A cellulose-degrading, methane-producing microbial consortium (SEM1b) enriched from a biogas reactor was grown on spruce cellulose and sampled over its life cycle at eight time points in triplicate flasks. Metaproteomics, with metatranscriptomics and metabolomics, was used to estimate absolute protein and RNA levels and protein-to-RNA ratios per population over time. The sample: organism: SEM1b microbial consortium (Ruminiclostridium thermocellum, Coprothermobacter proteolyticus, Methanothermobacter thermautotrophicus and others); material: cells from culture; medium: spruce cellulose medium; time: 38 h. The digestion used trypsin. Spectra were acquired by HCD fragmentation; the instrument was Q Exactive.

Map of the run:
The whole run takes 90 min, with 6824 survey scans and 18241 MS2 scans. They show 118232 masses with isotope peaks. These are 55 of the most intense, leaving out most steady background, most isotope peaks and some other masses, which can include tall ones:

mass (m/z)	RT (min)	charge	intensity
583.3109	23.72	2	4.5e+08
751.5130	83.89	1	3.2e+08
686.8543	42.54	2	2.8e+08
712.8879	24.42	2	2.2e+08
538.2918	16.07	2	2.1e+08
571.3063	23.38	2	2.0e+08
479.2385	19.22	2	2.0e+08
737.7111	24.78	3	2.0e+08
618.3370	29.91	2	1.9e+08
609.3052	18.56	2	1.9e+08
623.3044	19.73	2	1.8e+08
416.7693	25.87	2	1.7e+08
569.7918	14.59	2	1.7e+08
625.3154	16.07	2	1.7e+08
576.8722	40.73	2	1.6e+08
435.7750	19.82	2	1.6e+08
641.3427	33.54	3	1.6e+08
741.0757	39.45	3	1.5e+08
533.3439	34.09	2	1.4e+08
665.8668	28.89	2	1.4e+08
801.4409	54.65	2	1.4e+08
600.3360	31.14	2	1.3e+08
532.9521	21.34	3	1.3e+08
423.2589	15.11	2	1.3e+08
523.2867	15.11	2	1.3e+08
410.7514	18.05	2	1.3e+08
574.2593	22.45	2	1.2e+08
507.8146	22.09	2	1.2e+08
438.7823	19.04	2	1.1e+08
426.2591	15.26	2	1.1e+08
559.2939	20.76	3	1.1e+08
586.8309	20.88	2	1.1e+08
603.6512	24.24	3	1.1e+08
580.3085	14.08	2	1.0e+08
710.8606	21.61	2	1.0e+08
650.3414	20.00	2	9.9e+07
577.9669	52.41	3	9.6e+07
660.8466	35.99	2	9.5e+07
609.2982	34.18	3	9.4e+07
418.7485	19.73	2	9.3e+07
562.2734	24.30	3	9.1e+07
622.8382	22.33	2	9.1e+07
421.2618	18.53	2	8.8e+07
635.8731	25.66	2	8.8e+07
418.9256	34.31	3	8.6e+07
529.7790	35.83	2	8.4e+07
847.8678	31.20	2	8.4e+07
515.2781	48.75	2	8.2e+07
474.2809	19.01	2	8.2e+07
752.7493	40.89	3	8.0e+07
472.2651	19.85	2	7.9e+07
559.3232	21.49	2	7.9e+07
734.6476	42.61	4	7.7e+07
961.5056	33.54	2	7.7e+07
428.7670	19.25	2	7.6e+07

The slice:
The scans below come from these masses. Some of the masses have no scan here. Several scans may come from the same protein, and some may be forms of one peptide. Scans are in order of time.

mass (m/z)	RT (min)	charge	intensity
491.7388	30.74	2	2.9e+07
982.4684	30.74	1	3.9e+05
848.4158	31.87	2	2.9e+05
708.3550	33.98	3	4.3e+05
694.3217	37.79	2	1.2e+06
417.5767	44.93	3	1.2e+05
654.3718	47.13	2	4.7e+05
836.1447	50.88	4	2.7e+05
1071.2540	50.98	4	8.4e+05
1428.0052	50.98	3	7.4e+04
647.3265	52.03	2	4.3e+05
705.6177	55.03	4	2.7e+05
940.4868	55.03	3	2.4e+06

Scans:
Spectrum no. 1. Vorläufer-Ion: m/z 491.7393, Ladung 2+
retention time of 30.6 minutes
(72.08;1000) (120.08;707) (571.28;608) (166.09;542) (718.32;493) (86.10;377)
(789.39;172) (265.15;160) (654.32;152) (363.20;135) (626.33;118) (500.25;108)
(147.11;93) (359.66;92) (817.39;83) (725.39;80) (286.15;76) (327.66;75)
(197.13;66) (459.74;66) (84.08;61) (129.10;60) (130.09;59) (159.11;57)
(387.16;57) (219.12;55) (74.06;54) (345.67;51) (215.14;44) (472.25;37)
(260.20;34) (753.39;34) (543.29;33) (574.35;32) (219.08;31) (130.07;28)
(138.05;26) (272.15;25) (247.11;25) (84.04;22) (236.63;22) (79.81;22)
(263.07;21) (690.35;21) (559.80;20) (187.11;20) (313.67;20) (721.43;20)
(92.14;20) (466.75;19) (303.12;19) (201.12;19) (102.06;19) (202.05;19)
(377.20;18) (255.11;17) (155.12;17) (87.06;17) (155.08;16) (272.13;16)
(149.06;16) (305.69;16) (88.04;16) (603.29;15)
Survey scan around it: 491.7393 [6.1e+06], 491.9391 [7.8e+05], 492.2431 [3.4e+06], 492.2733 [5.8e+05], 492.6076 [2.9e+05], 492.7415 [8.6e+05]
Peptide candidates:
* DRDIAM(ox)VF 99%
Explained peaks: 72.08 -> imm. V, 120.08 -> imm. F, 571.28 -> b5, 166.09 -> y1, 718.32 -> b6, 86.10 -> imm. L/I, 789.39 -> a7, 265.15 -> y2, 654.32 -> b6-64, 500.25 -> b4, 359.66 -> b6^2, 817.39 -> b7, 286.15 -> b5^2, 459.74 -> parent-64^2, 387.16 -> b3, 219.12 -> M(ox)V-28 internal, 472.25 -> a4, 753.39 -> b7-64, 543.29 -> a5, 219.08 -> AM(ox) internal, 247.11 -> M(ox)V internal, 255.11 -> b2-17, 272.13 -> b2, 88.04 -> a1

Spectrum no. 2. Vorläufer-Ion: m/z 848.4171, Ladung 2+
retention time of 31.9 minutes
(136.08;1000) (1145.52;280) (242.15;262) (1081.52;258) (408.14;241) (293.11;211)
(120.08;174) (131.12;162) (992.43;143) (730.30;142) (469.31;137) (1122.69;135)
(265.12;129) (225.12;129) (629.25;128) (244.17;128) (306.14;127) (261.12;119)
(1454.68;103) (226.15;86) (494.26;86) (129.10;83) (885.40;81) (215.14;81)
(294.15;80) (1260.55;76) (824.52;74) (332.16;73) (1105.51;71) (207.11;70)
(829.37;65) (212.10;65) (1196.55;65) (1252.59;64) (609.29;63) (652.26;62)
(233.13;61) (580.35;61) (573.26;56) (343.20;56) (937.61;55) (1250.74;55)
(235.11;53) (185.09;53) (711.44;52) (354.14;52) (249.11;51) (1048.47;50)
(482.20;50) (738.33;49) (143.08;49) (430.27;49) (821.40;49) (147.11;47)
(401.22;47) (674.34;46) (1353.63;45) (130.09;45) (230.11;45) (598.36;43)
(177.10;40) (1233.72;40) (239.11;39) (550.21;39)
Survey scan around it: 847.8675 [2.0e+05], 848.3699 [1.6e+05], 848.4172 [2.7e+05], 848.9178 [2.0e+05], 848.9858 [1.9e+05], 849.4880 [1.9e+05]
Peptide candidates:
* LQTTFIYVTHDQTE 99%
Explained peaks: 136.08 -> imm. Y, 242.15 -> b2, 120.08 -> imm. F, 992.43 -> y8, 730.30 -> y6, 225.12 -> b2-17, 629.25 -> y5, 1454.68 -> y12, 1105.51 -> y9, 829.37 -> y7, 1252.59 -> y10, 343.20 -> b3, 354.14 -> THD internal, 249.11 -> y2, 482.20 -> THDQ internal, 1353.63 -> y11

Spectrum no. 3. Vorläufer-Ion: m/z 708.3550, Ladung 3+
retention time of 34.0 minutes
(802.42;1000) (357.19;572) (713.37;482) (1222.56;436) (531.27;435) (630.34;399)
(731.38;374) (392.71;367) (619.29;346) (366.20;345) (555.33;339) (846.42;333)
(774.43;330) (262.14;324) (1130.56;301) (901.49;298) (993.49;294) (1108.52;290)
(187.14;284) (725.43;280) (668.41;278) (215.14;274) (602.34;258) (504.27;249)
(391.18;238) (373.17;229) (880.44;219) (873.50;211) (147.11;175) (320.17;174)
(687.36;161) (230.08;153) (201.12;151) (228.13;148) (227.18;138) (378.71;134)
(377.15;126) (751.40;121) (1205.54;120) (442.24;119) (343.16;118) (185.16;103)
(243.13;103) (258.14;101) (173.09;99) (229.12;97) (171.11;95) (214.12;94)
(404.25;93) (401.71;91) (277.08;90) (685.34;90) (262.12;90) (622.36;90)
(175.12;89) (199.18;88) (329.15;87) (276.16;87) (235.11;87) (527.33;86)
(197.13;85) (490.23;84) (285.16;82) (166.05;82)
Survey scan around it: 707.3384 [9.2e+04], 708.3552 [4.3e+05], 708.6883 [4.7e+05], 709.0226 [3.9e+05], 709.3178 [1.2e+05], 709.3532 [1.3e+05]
Peptide candidates:
* RYPGGVTAVNDFNLDIEDK 99%
Explained peaks: 802.42 -> b8, 357.19 -> b7-18^2, 713.37 -> b7-18, 1222.56 -> y10, 531.27 -> b5, 630.34 -> b6, 731.38 -> b7, 392.71 -> b8-18^2, 619.29 -> y5, 366.20 -> b7^2, 846.42 -> y7, 774.43 -> a8, 262.14 -> y2, 1130.56 -> b11, 901.49 -> b9, 993.49 -> y8, 1108.52 -> y9, 215.14 -> IE-28 internal, 602.34 -> a6, 504.27 -> y4, 391.18 -> y3, 373.17 -> y3-18, 873.50 -> a9, 147.11 -> y1, 320.17 -> b2, 230.08 -> ND internal, 201.12 -> VT internal, 228.13 -> NL internal, 377.15 -> NDF internal, 1205.54 -> y10-17, 442.24 -> b9-18^2, 343.16 -> NLD internal, 243.13 -> IE internal, 258.14 -> GVT internal, 173.09 -> TA internal, 229.12 -> LD internal, 171.11 -> AV internal, 214.12 -> VN internal, 401.71 -> b8^2, 262.12 -> FN internal, 329.15 -> VND internal, 490.23 -> DFNL internal, 285.16 -> AVN internal

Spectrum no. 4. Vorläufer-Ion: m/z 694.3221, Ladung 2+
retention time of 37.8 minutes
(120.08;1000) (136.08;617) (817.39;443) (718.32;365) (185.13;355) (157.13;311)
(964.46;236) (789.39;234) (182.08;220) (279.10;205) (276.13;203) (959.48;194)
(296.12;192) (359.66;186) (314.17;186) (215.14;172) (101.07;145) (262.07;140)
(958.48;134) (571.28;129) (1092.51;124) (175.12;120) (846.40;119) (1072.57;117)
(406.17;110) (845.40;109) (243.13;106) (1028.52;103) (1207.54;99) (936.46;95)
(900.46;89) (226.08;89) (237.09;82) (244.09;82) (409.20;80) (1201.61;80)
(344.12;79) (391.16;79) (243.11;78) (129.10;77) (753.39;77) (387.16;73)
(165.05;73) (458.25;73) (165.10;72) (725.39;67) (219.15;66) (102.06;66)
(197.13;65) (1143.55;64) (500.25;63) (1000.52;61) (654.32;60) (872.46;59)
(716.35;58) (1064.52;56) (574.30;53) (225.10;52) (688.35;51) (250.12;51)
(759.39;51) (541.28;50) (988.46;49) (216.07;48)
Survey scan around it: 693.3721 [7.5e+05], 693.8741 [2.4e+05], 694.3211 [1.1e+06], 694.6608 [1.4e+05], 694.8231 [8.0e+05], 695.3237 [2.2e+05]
Compared with scan 1, this peptide measures about 405.17 Da heavier. The peaks in common include that scan's b3, b4, b5, b6, b6^2 and b7.
Peptide candidates:
* DRDIAM(ox)VFQNY 99%
Explained peaks: 120.08 -> imm. F, 136.08 -> imm. Y, 817.39 -> b7, 718.32 -> b6, 185.13 -> IA internal, 157.13 -> IA-28 internal, 964.46 -> b8, 789.39 -> a7, 182.08 -> y1, 279.10 -> y2-17, 276.13 -> FQ internal, 296.12 -> y2, 359.66 -> b6^2, 101.07 -> imm. Q, 571.28 -> b5, 1092.51 -> b9, 406.17 -> y3-18, 1028.52 -> b9-64, 936.46 -> a8, 900.46 -> b8-64, 409.20 -> b7^2, 243.11 -> QN internal, 753.39 -> b7-64, 387.16 -> b3, 500.25 -> b4, 654.32 -> b6-64, 1064.52 -> a9

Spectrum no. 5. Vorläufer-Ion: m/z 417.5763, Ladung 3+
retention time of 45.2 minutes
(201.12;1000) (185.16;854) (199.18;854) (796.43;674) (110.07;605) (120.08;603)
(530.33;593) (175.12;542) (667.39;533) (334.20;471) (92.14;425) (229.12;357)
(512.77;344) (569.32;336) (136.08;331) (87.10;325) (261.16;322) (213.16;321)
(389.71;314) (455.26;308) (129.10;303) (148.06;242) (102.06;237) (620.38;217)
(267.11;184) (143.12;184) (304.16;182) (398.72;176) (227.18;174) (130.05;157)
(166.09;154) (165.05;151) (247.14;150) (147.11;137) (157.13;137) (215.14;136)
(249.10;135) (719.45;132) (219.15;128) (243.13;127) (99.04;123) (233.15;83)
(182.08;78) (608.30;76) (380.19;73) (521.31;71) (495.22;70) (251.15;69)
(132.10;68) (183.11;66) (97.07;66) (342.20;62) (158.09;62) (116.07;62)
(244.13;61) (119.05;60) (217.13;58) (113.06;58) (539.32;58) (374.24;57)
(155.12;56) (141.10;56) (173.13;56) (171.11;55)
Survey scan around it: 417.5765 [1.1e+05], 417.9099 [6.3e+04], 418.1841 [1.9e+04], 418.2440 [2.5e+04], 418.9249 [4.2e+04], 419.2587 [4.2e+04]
Peptide candidates:
* ILDIEHLLER 99%
Explained peaks: 201.12 -> LD-28 internal, 199.18 -> a2, 796.43 -> y6, 110.07 -> imm. H, 530.33 -> y4, 175.12 -> y1, 667.39 -> y5, 334.20 -> y5^2, 229.12 -> LD internal, 512.77 -> y8^2, 569.32 -> y9^2, 389.71 -> y6-18^2, 455.26 -> y7^2, 102.06 -> imm. E, 267.11 -> EH internal, 304.16 -> y2, 398.72 -> y6^2, 227.18 -> b2, 215.14 -> IE-28 internal, 249.10 -> EH-18 internal, 243.13 -> IE internal, 380.19 -> IEH internal, 495.22 -> DIEH internal, 251.15 -> HL internal, 342.20 -> b3, 158.09 -> y1-17

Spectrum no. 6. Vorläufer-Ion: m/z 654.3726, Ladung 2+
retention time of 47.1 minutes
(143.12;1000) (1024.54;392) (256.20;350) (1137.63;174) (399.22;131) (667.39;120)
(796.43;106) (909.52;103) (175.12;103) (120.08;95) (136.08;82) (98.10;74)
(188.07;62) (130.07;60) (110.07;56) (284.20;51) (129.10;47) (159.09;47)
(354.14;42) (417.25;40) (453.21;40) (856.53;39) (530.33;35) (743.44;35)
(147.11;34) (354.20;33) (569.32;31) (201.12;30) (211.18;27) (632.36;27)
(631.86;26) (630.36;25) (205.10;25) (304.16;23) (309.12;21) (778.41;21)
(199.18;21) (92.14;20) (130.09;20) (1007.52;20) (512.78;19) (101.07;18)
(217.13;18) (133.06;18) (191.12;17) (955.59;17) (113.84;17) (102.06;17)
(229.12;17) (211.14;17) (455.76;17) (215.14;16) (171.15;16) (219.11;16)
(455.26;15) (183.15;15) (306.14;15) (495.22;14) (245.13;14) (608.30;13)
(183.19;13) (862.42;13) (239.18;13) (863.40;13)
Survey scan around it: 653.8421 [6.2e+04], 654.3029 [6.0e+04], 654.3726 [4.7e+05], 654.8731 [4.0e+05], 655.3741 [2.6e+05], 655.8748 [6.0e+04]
Compared with scan 5, this peptide measures about 57.02 Da heavier. Shared peaks include scan 5's y1, y2, y4, y5, y6, y7^2, y8^2 and y9^2. Shifted by that mass: scan 5's b2 to 284.20, b3 to 399.22.
Peptide candidates:
* (cam)-ILDIEHLLER 80%
* other 20%
Explained peaks: 143.12 -> a1, 1024.54 -> y8, 256.20 -> a2, 1137.63 -> y9, 399.22 -> b3, 667.39 -> y5, 796.43 -> y6, 909.52 -> y7, 175.12 -> y1, 110.07 -> imm. H, 284.20 -> b2, 417.25 -> y3, 530.33 -> y4, 569.32 -> y9^2, 201.12 -> LD-28 internal, 304.16 -> y2, 778.41 -> b6, 1007.52 -> y8-17, 512.78 -> y8^2, 102.06 -> imm. E, 229.12 -> LD internal, 455.76 -> y7^2 isotope, 455.26 -> y7^2, 495.22 -> DIEH internal

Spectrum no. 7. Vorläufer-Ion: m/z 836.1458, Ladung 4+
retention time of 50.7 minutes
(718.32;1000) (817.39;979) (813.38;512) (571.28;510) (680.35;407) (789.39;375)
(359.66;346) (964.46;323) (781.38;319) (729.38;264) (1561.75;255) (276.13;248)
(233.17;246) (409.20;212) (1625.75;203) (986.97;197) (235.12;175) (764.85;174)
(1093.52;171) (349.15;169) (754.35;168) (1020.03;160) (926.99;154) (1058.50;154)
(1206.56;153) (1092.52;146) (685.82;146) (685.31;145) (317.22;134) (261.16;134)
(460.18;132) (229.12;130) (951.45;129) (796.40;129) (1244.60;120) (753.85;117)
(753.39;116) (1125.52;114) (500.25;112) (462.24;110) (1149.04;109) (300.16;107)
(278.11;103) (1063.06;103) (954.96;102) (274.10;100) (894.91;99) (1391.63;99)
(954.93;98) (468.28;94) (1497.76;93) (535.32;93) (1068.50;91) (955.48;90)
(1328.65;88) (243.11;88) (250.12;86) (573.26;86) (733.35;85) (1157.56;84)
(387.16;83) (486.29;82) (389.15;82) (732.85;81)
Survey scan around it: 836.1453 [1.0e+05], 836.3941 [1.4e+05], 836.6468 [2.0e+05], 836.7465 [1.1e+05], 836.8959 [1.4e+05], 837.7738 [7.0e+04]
Compared with scan 4, the neutral mass is about 1953.92 Da heavier. Shared peaks include scan 4's b4, b5, b6, b6^2, b7, b7^2, b8 and b9.
Peptide candidates:
* DRDIAM(ox)VFQNYALYPHMSVFDNM(diox)AFGLK 60%
* DRDIAM(ox)VFQNYALYPHM(diox)SVFDNMAFGLK 30%
* other 10%
These differ only in where the modification sits.
Explained peaks, assuming the first: 718.32 -> b6, 817.39 -> b7, 813.38 -> y14^2, 571.28 -> b5, 789.39 -> a7, 359.66 -> b6^2, 964.46 -> b8, 276.13 -> FQ internal, 409.20 -> b7^2, 1625.75 -> y14, 986.97 -> y17^2, 235.12 -> PH internal, 764.85 -> y13^2, 1093.52 -> b9 isotope, 349.15 -> NYA internal, 1206.56 -> b10, 1092.52 -> b9, 685.82 -> b11^2 isotope, 685.31 -> b11^2, 317.22 -> y3, 229.12 -> DI internal, 951.45 -> y16^2, 753.39 -> b7-64, 1125.52 -> y19^2, 500.25 -> b4, 462.24 -> NYAL internal, 300.16 -> DIA internal, 278.11 -> NY internal, 894.91 -> y15^2, 1391.63 -> y12, 535.32 -> y5, 1068.50 -> y18^2, 243.11 -> QN internal, 250.12 -> NY-28 internal, 387.16 -> b3

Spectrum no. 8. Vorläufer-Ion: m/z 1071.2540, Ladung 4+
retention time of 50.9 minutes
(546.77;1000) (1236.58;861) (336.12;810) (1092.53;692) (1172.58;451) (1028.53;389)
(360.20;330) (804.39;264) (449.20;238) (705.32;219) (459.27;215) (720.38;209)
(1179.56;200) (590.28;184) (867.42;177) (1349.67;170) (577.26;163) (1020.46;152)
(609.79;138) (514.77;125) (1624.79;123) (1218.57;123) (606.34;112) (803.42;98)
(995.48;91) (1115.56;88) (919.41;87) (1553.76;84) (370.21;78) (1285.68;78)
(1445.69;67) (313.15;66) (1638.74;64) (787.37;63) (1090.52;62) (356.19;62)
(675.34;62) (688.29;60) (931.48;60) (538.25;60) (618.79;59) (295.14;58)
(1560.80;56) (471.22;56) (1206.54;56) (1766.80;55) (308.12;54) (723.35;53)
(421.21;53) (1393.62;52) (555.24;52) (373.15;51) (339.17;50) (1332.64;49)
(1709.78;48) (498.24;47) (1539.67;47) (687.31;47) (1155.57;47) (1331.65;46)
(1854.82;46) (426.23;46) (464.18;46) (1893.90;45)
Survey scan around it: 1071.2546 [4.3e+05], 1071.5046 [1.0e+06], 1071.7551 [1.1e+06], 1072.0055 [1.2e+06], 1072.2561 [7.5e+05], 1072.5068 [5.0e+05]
Peptide candidates:
* DGYIQQVDTPTNLYERPC(cam)NM(ox)FVAGFIGSPQM(ox)NFVNAR 99%
Explained peaks: 546.77 -> y9^2, 1236.58 -> y11, 336.12 -> b3, 1092.53 -> y9, 1172.58 -> y11-64, 1028.53 -> y9-64, 360.20 -> y3, 804.39 -> b7, 449.20 -> b4, 705.32 -> b6, 459.27 -> y4, 720.38 -> y6, 1179.56 -> y10, 590.28 -> y10^2, 867.42 -> y7, 1349.67 -> y12, 577.26 -> b5, 1020.46 -> b9, 609.79 -> y11-18^2, 514.77 -> y9-64^2, 1624.79 -> y15, 1218.57 -> b11, 606.34 -> y5, 803.42 -> y7-64, 995.48 -> y8, 1115.56 -> y10-64, 919.41 -> b8, 1553.76 -> y14, 370.21 -> IQQ internal, 1445.69 -> b13, 313.15 -> PTN internal, 787.37 -> b7-17, 356.19 -> QQV internal, 675.34 -> y12^2, 688.29 -> b6-17, 931.48 -> y8-64, 538.25 -> y9-17^2, 618.79 -> y11^2, 295.14 -> PTN-18 internal, 1560.80 -> y15-64, 471.22 -> QQVD internal, 1206.54 -> b20^2, 308.12 -> a3, 421.21 -> a4, 1393.62 -> b24^2, 373.15 -> PQM(ox) internal, 1332.64 -> y12-17, 498.24 -> y8^2, 687.31 -> b6-18, 1331.65 -> y12-18, 426.23 -> PTNL internal, 1893.90 -> b16

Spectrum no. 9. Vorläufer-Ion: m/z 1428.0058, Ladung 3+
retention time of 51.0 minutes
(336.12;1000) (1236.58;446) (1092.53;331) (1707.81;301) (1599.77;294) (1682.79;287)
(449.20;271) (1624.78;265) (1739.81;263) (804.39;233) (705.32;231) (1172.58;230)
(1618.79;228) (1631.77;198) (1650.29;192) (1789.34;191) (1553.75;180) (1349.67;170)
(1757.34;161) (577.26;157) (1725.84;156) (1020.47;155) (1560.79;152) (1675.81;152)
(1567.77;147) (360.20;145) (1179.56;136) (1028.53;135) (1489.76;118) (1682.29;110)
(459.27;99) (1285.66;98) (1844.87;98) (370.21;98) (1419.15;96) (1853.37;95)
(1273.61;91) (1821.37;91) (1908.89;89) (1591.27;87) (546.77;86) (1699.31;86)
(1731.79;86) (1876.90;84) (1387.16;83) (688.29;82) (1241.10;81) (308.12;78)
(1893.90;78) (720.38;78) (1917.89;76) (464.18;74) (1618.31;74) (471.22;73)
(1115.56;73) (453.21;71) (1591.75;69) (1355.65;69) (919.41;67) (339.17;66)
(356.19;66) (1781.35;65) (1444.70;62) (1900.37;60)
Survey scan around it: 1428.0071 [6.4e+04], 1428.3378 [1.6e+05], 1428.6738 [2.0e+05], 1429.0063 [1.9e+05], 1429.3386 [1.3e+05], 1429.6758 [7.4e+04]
Same neutral mass as scan 8, at another charge and at about the same time. Shared peaks include scan 8's y6, y9, y9^2, y10, y11, y12, y14 and y15.
Peptide candidates:
* DGYIQQVDTPTNLYERPC(cam)NM(ox)FVAGFIGSPQM(ox)NFVNAR 99%
Explained peaks: 336.12 -> b3, 1236.58 -> y11, 1092.53 -> y9, 1707.81 -> y30-64^2, 1599.77 -> y28-64^2, 1682.79 -> y29^2 isotope, 449.20 -> b4, 1624.78 -> y15, 1739.81 -> y30^2, 804.39 -> b7, 705.32 -> b6, 1172.58 -> y11-64, 1631.77 -> y28^2, 1650.29 -> y29-64^2, 1789.34 -> y31^2, 1553.75 -> y14, 1349.67 -> y12, 1757.34 -> y31-64^2, 577.26 -> b5, 1020.47 -> b9, 1560.79 -> y15-64, 360.20 -> y3, 1179.56 -> y10, 1028.53 -> y9-64, 1489.76 -> y14-64, 1682.29 -> y29^2, 459.27 -> y4, 1285.66 -> y12-64, 1844.87 -> y32-17^2, 370.21 -> IQQ internal, 1419.15 -> y24^2, 1853.37 -> y32^2, 1821.37 -> y32-64^2, 1908.89 -> y33-17^2, 546.77 -> y9^2, 1387.16 -> y24-64^2, 688.29 -> b6-17, 308.12 -> a3, 1893.90 -> b16, 720.38 -> y6, 471.22 -> QQVD internal, 1115.56 -> y10-64, 919.41 -> b8, 356.19 -> QQV internal

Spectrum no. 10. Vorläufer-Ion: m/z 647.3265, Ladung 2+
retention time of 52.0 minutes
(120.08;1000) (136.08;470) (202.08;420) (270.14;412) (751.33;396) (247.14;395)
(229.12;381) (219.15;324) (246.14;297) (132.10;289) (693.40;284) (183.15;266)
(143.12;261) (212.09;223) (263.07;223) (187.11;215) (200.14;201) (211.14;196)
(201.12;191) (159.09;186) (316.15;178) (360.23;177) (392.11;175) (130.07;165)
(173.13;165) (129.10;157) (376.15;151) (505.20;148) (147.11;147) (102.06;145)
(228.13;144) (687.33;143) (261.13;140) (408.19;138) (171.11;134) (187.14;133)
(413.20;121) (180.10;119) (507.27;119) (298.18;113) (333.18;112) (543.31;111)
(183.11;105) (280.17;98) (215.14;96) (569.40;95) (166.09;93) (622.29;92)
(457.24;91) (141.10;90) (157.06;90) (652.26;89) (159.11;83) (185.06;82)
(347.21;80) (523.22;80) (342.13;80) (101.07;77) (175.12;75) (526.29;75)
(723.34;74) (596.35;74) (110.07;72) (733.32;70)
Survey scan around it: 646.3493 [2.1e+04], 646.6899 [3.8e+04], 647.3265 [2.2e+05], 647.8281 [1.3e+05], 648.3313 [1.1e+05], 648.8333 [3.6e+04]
Peptide candidates:
* VFLM(ox)DEPLSNL 99%
Explained peaks: 120.08 -> imm. F, 751.33 -> b6, 247.14 -> b2, 229.12 -> y2-17, 219.15 -> a2, 246.14 -> y2, 132.10 -> y1, 316.15 -> y3-17, 360.23 -> b3, 392.11 -> M(ox)DE internal, 376.15 -> LM(ox)D internal, 505.20 -> LM(ox)DE internal, 102.06 -> imm. E, 228.13 -> y2-18, 687.33 -> b6-64, 408.19 -> FLM(ox) internal, 507.27 -> b4, 298.18 -> PLS internal, 333.18 -> y3, 543.31 -> y5, 280.17 -> PLS-18 internal, 622.29 -> b5, 523.22 -> FLM(ox)D internal, 342.13 -> DEP internal, 526.29 -> y5-17, 723.34 -> a6, 733.32 -> b6-18

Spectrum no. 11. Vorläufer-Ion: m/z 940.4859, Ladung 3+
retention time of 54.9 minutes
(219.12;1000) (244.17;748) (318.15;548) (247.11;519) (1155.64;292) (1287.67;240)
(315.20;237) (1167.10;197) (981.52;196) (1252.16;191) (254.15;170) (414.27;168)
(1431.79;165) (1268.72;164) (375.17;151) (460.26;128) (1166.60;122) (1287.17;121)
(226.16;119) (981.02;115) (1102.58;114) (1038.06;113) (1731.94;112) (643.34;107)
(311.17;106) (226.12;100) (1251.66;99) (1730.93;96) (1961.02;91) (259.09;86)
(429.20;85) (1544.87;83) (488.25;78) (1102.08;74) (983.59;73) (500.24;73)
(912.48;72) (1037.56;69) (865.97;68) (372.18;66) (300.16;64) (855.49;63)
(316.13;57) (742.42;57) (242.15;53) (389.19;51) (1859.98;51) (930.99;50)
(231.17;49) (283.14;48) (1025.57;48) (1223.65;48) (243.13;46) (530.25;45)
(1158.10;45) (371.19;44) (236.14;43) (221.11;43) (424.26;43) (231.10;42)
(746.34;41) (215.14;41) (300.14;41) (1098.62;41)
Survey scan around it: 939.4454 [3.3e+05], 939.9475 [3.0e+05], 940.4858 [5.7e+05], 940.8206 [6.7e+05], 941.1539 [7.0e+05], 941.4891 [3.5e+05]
Peptide candidates:
* M(ox)VAGLEEITEGELYIGDKLVNDVAPK 99%
Explained peaks: 219.12 -> a2, 244.17 -> y2, 318.15 -> b3, 247.11 -> b2, 1155.64 -> y11, 1287.67 -> y24^2 isotope, 315.20 -> y3, 1167.10 -> y21^2 isotope, 981.52 -> y18^2 isotope, 1252.16 -> y23^2 isotope, 254.15 -> b3-64, 414.27 -> y4, 1431.79 -> y13, 1268.72 -> y12, 375.17 -> b4, 460.26 -> a5, 1166.60 -> y21^2, 1287.17 -> y24^2, 226.16 -> y2-18, 981.02 -> y18^2, 1102.58 -> y20^2 isotope, 1038.06 -> y19^2 isotope, 1731.94 -> y16 isotope, 643.34 -> y6, 311.17 -> b4-64, 1251.66 -> y23^2, 1730.93 -> y16, 1961.02 -> y18, 259.09 -> EE internal, 429.20 -> GLEE internal, 1544.87 -> y14, 488.25 -> b5, 1102.08 -> y20^2, 983.59 -> y9, 1037.56 -> y19^2, 865.97 -> y16^2, 372.18 -> LEE internal, 300.16 -> GLE internal, 855.49 -> y8, 242.15 -> AGL internal, 1859.98 -> y17, 243.13 -> LE internal, 1158.10 -> y21-17^2, 371.19 -> AGLE internal, 424.26 -> b5-64, 231.10 -> TE internal, 746.34 -> b7, 215.14 -> IT internal, 300.14 -> b3-18, 1098.62 -> y10

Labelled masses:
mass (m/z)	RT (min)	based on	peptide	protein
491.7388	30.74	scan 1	DRDIAM(ox)VF	ABC transporter related protein (A3DGK4)
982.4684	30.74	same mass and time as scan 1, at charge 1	DRDIAM(ox)VF	ABC transporter related protein (A3DGK4)
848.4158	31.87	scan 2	LQTTFIYVTHDQTE	ABC transporter related protein (A3DGK4)
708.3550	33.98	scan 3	RYPGGVTAVNDFNLDIEDK	ABC transporter related protein (A3DGK4)
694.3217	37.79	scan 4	DRDIAM(ox)VFQNY	ABC transporter related protein (A3DGK4)
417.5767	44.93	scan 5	ILDIEHLLER	ABC transporter related protein (A3DGK4)
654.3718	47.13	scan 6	(cam)-ILDIEHLLER (uncertain)	ABC transporter related protein (A3DGK4), if the peptide is right
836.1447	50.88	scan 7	DRDIAM(ox)VFQNYALYPHMSVFDNM(diox)AFGLK (site uncertain)	ABC transporter related protein (A3DGK4)
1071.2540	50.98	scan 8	DGYIQQVDTPTNLYERPC(cam)NM(ox)FVAGFIGSPQM(ox)NFVNAR	ABC transporter related protein (A3DGK4)
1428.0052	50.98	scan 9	DGYIQQVDTPTNLYERPC(cam)NM(ox)FVAGFIGSPQM(ox)NFVNAR	ABC transporter related protein (A3DGK4)
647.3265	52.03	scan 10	VFLM(ox)DEPLSNL	ABC transporter related protein (A3DGK4)
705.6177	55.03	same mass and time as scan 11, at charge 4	M(ox)VAGLEEITEGELYIGDKLVNDVAPK	ABC transporter related protein (A3DGK4)
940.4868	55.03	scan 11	M(ox)VAGLEEITEGELYIGDKLVNDVAPK	ABC transporter related protein (A3DGK4)

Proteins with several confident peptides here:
- Scans 1, 2, 3, 4, 5, 7, 8, 9, 10 and 11: 9 peptides of ABC transporter related protein (Cthe_1862, A3DGK4, Acetivibrio thermocellus). These scans cover residues 12-30, 49-102, 121-130, 155-165, 184-197 and 210-246 of its 370 residues. Scan 6 may belong here too.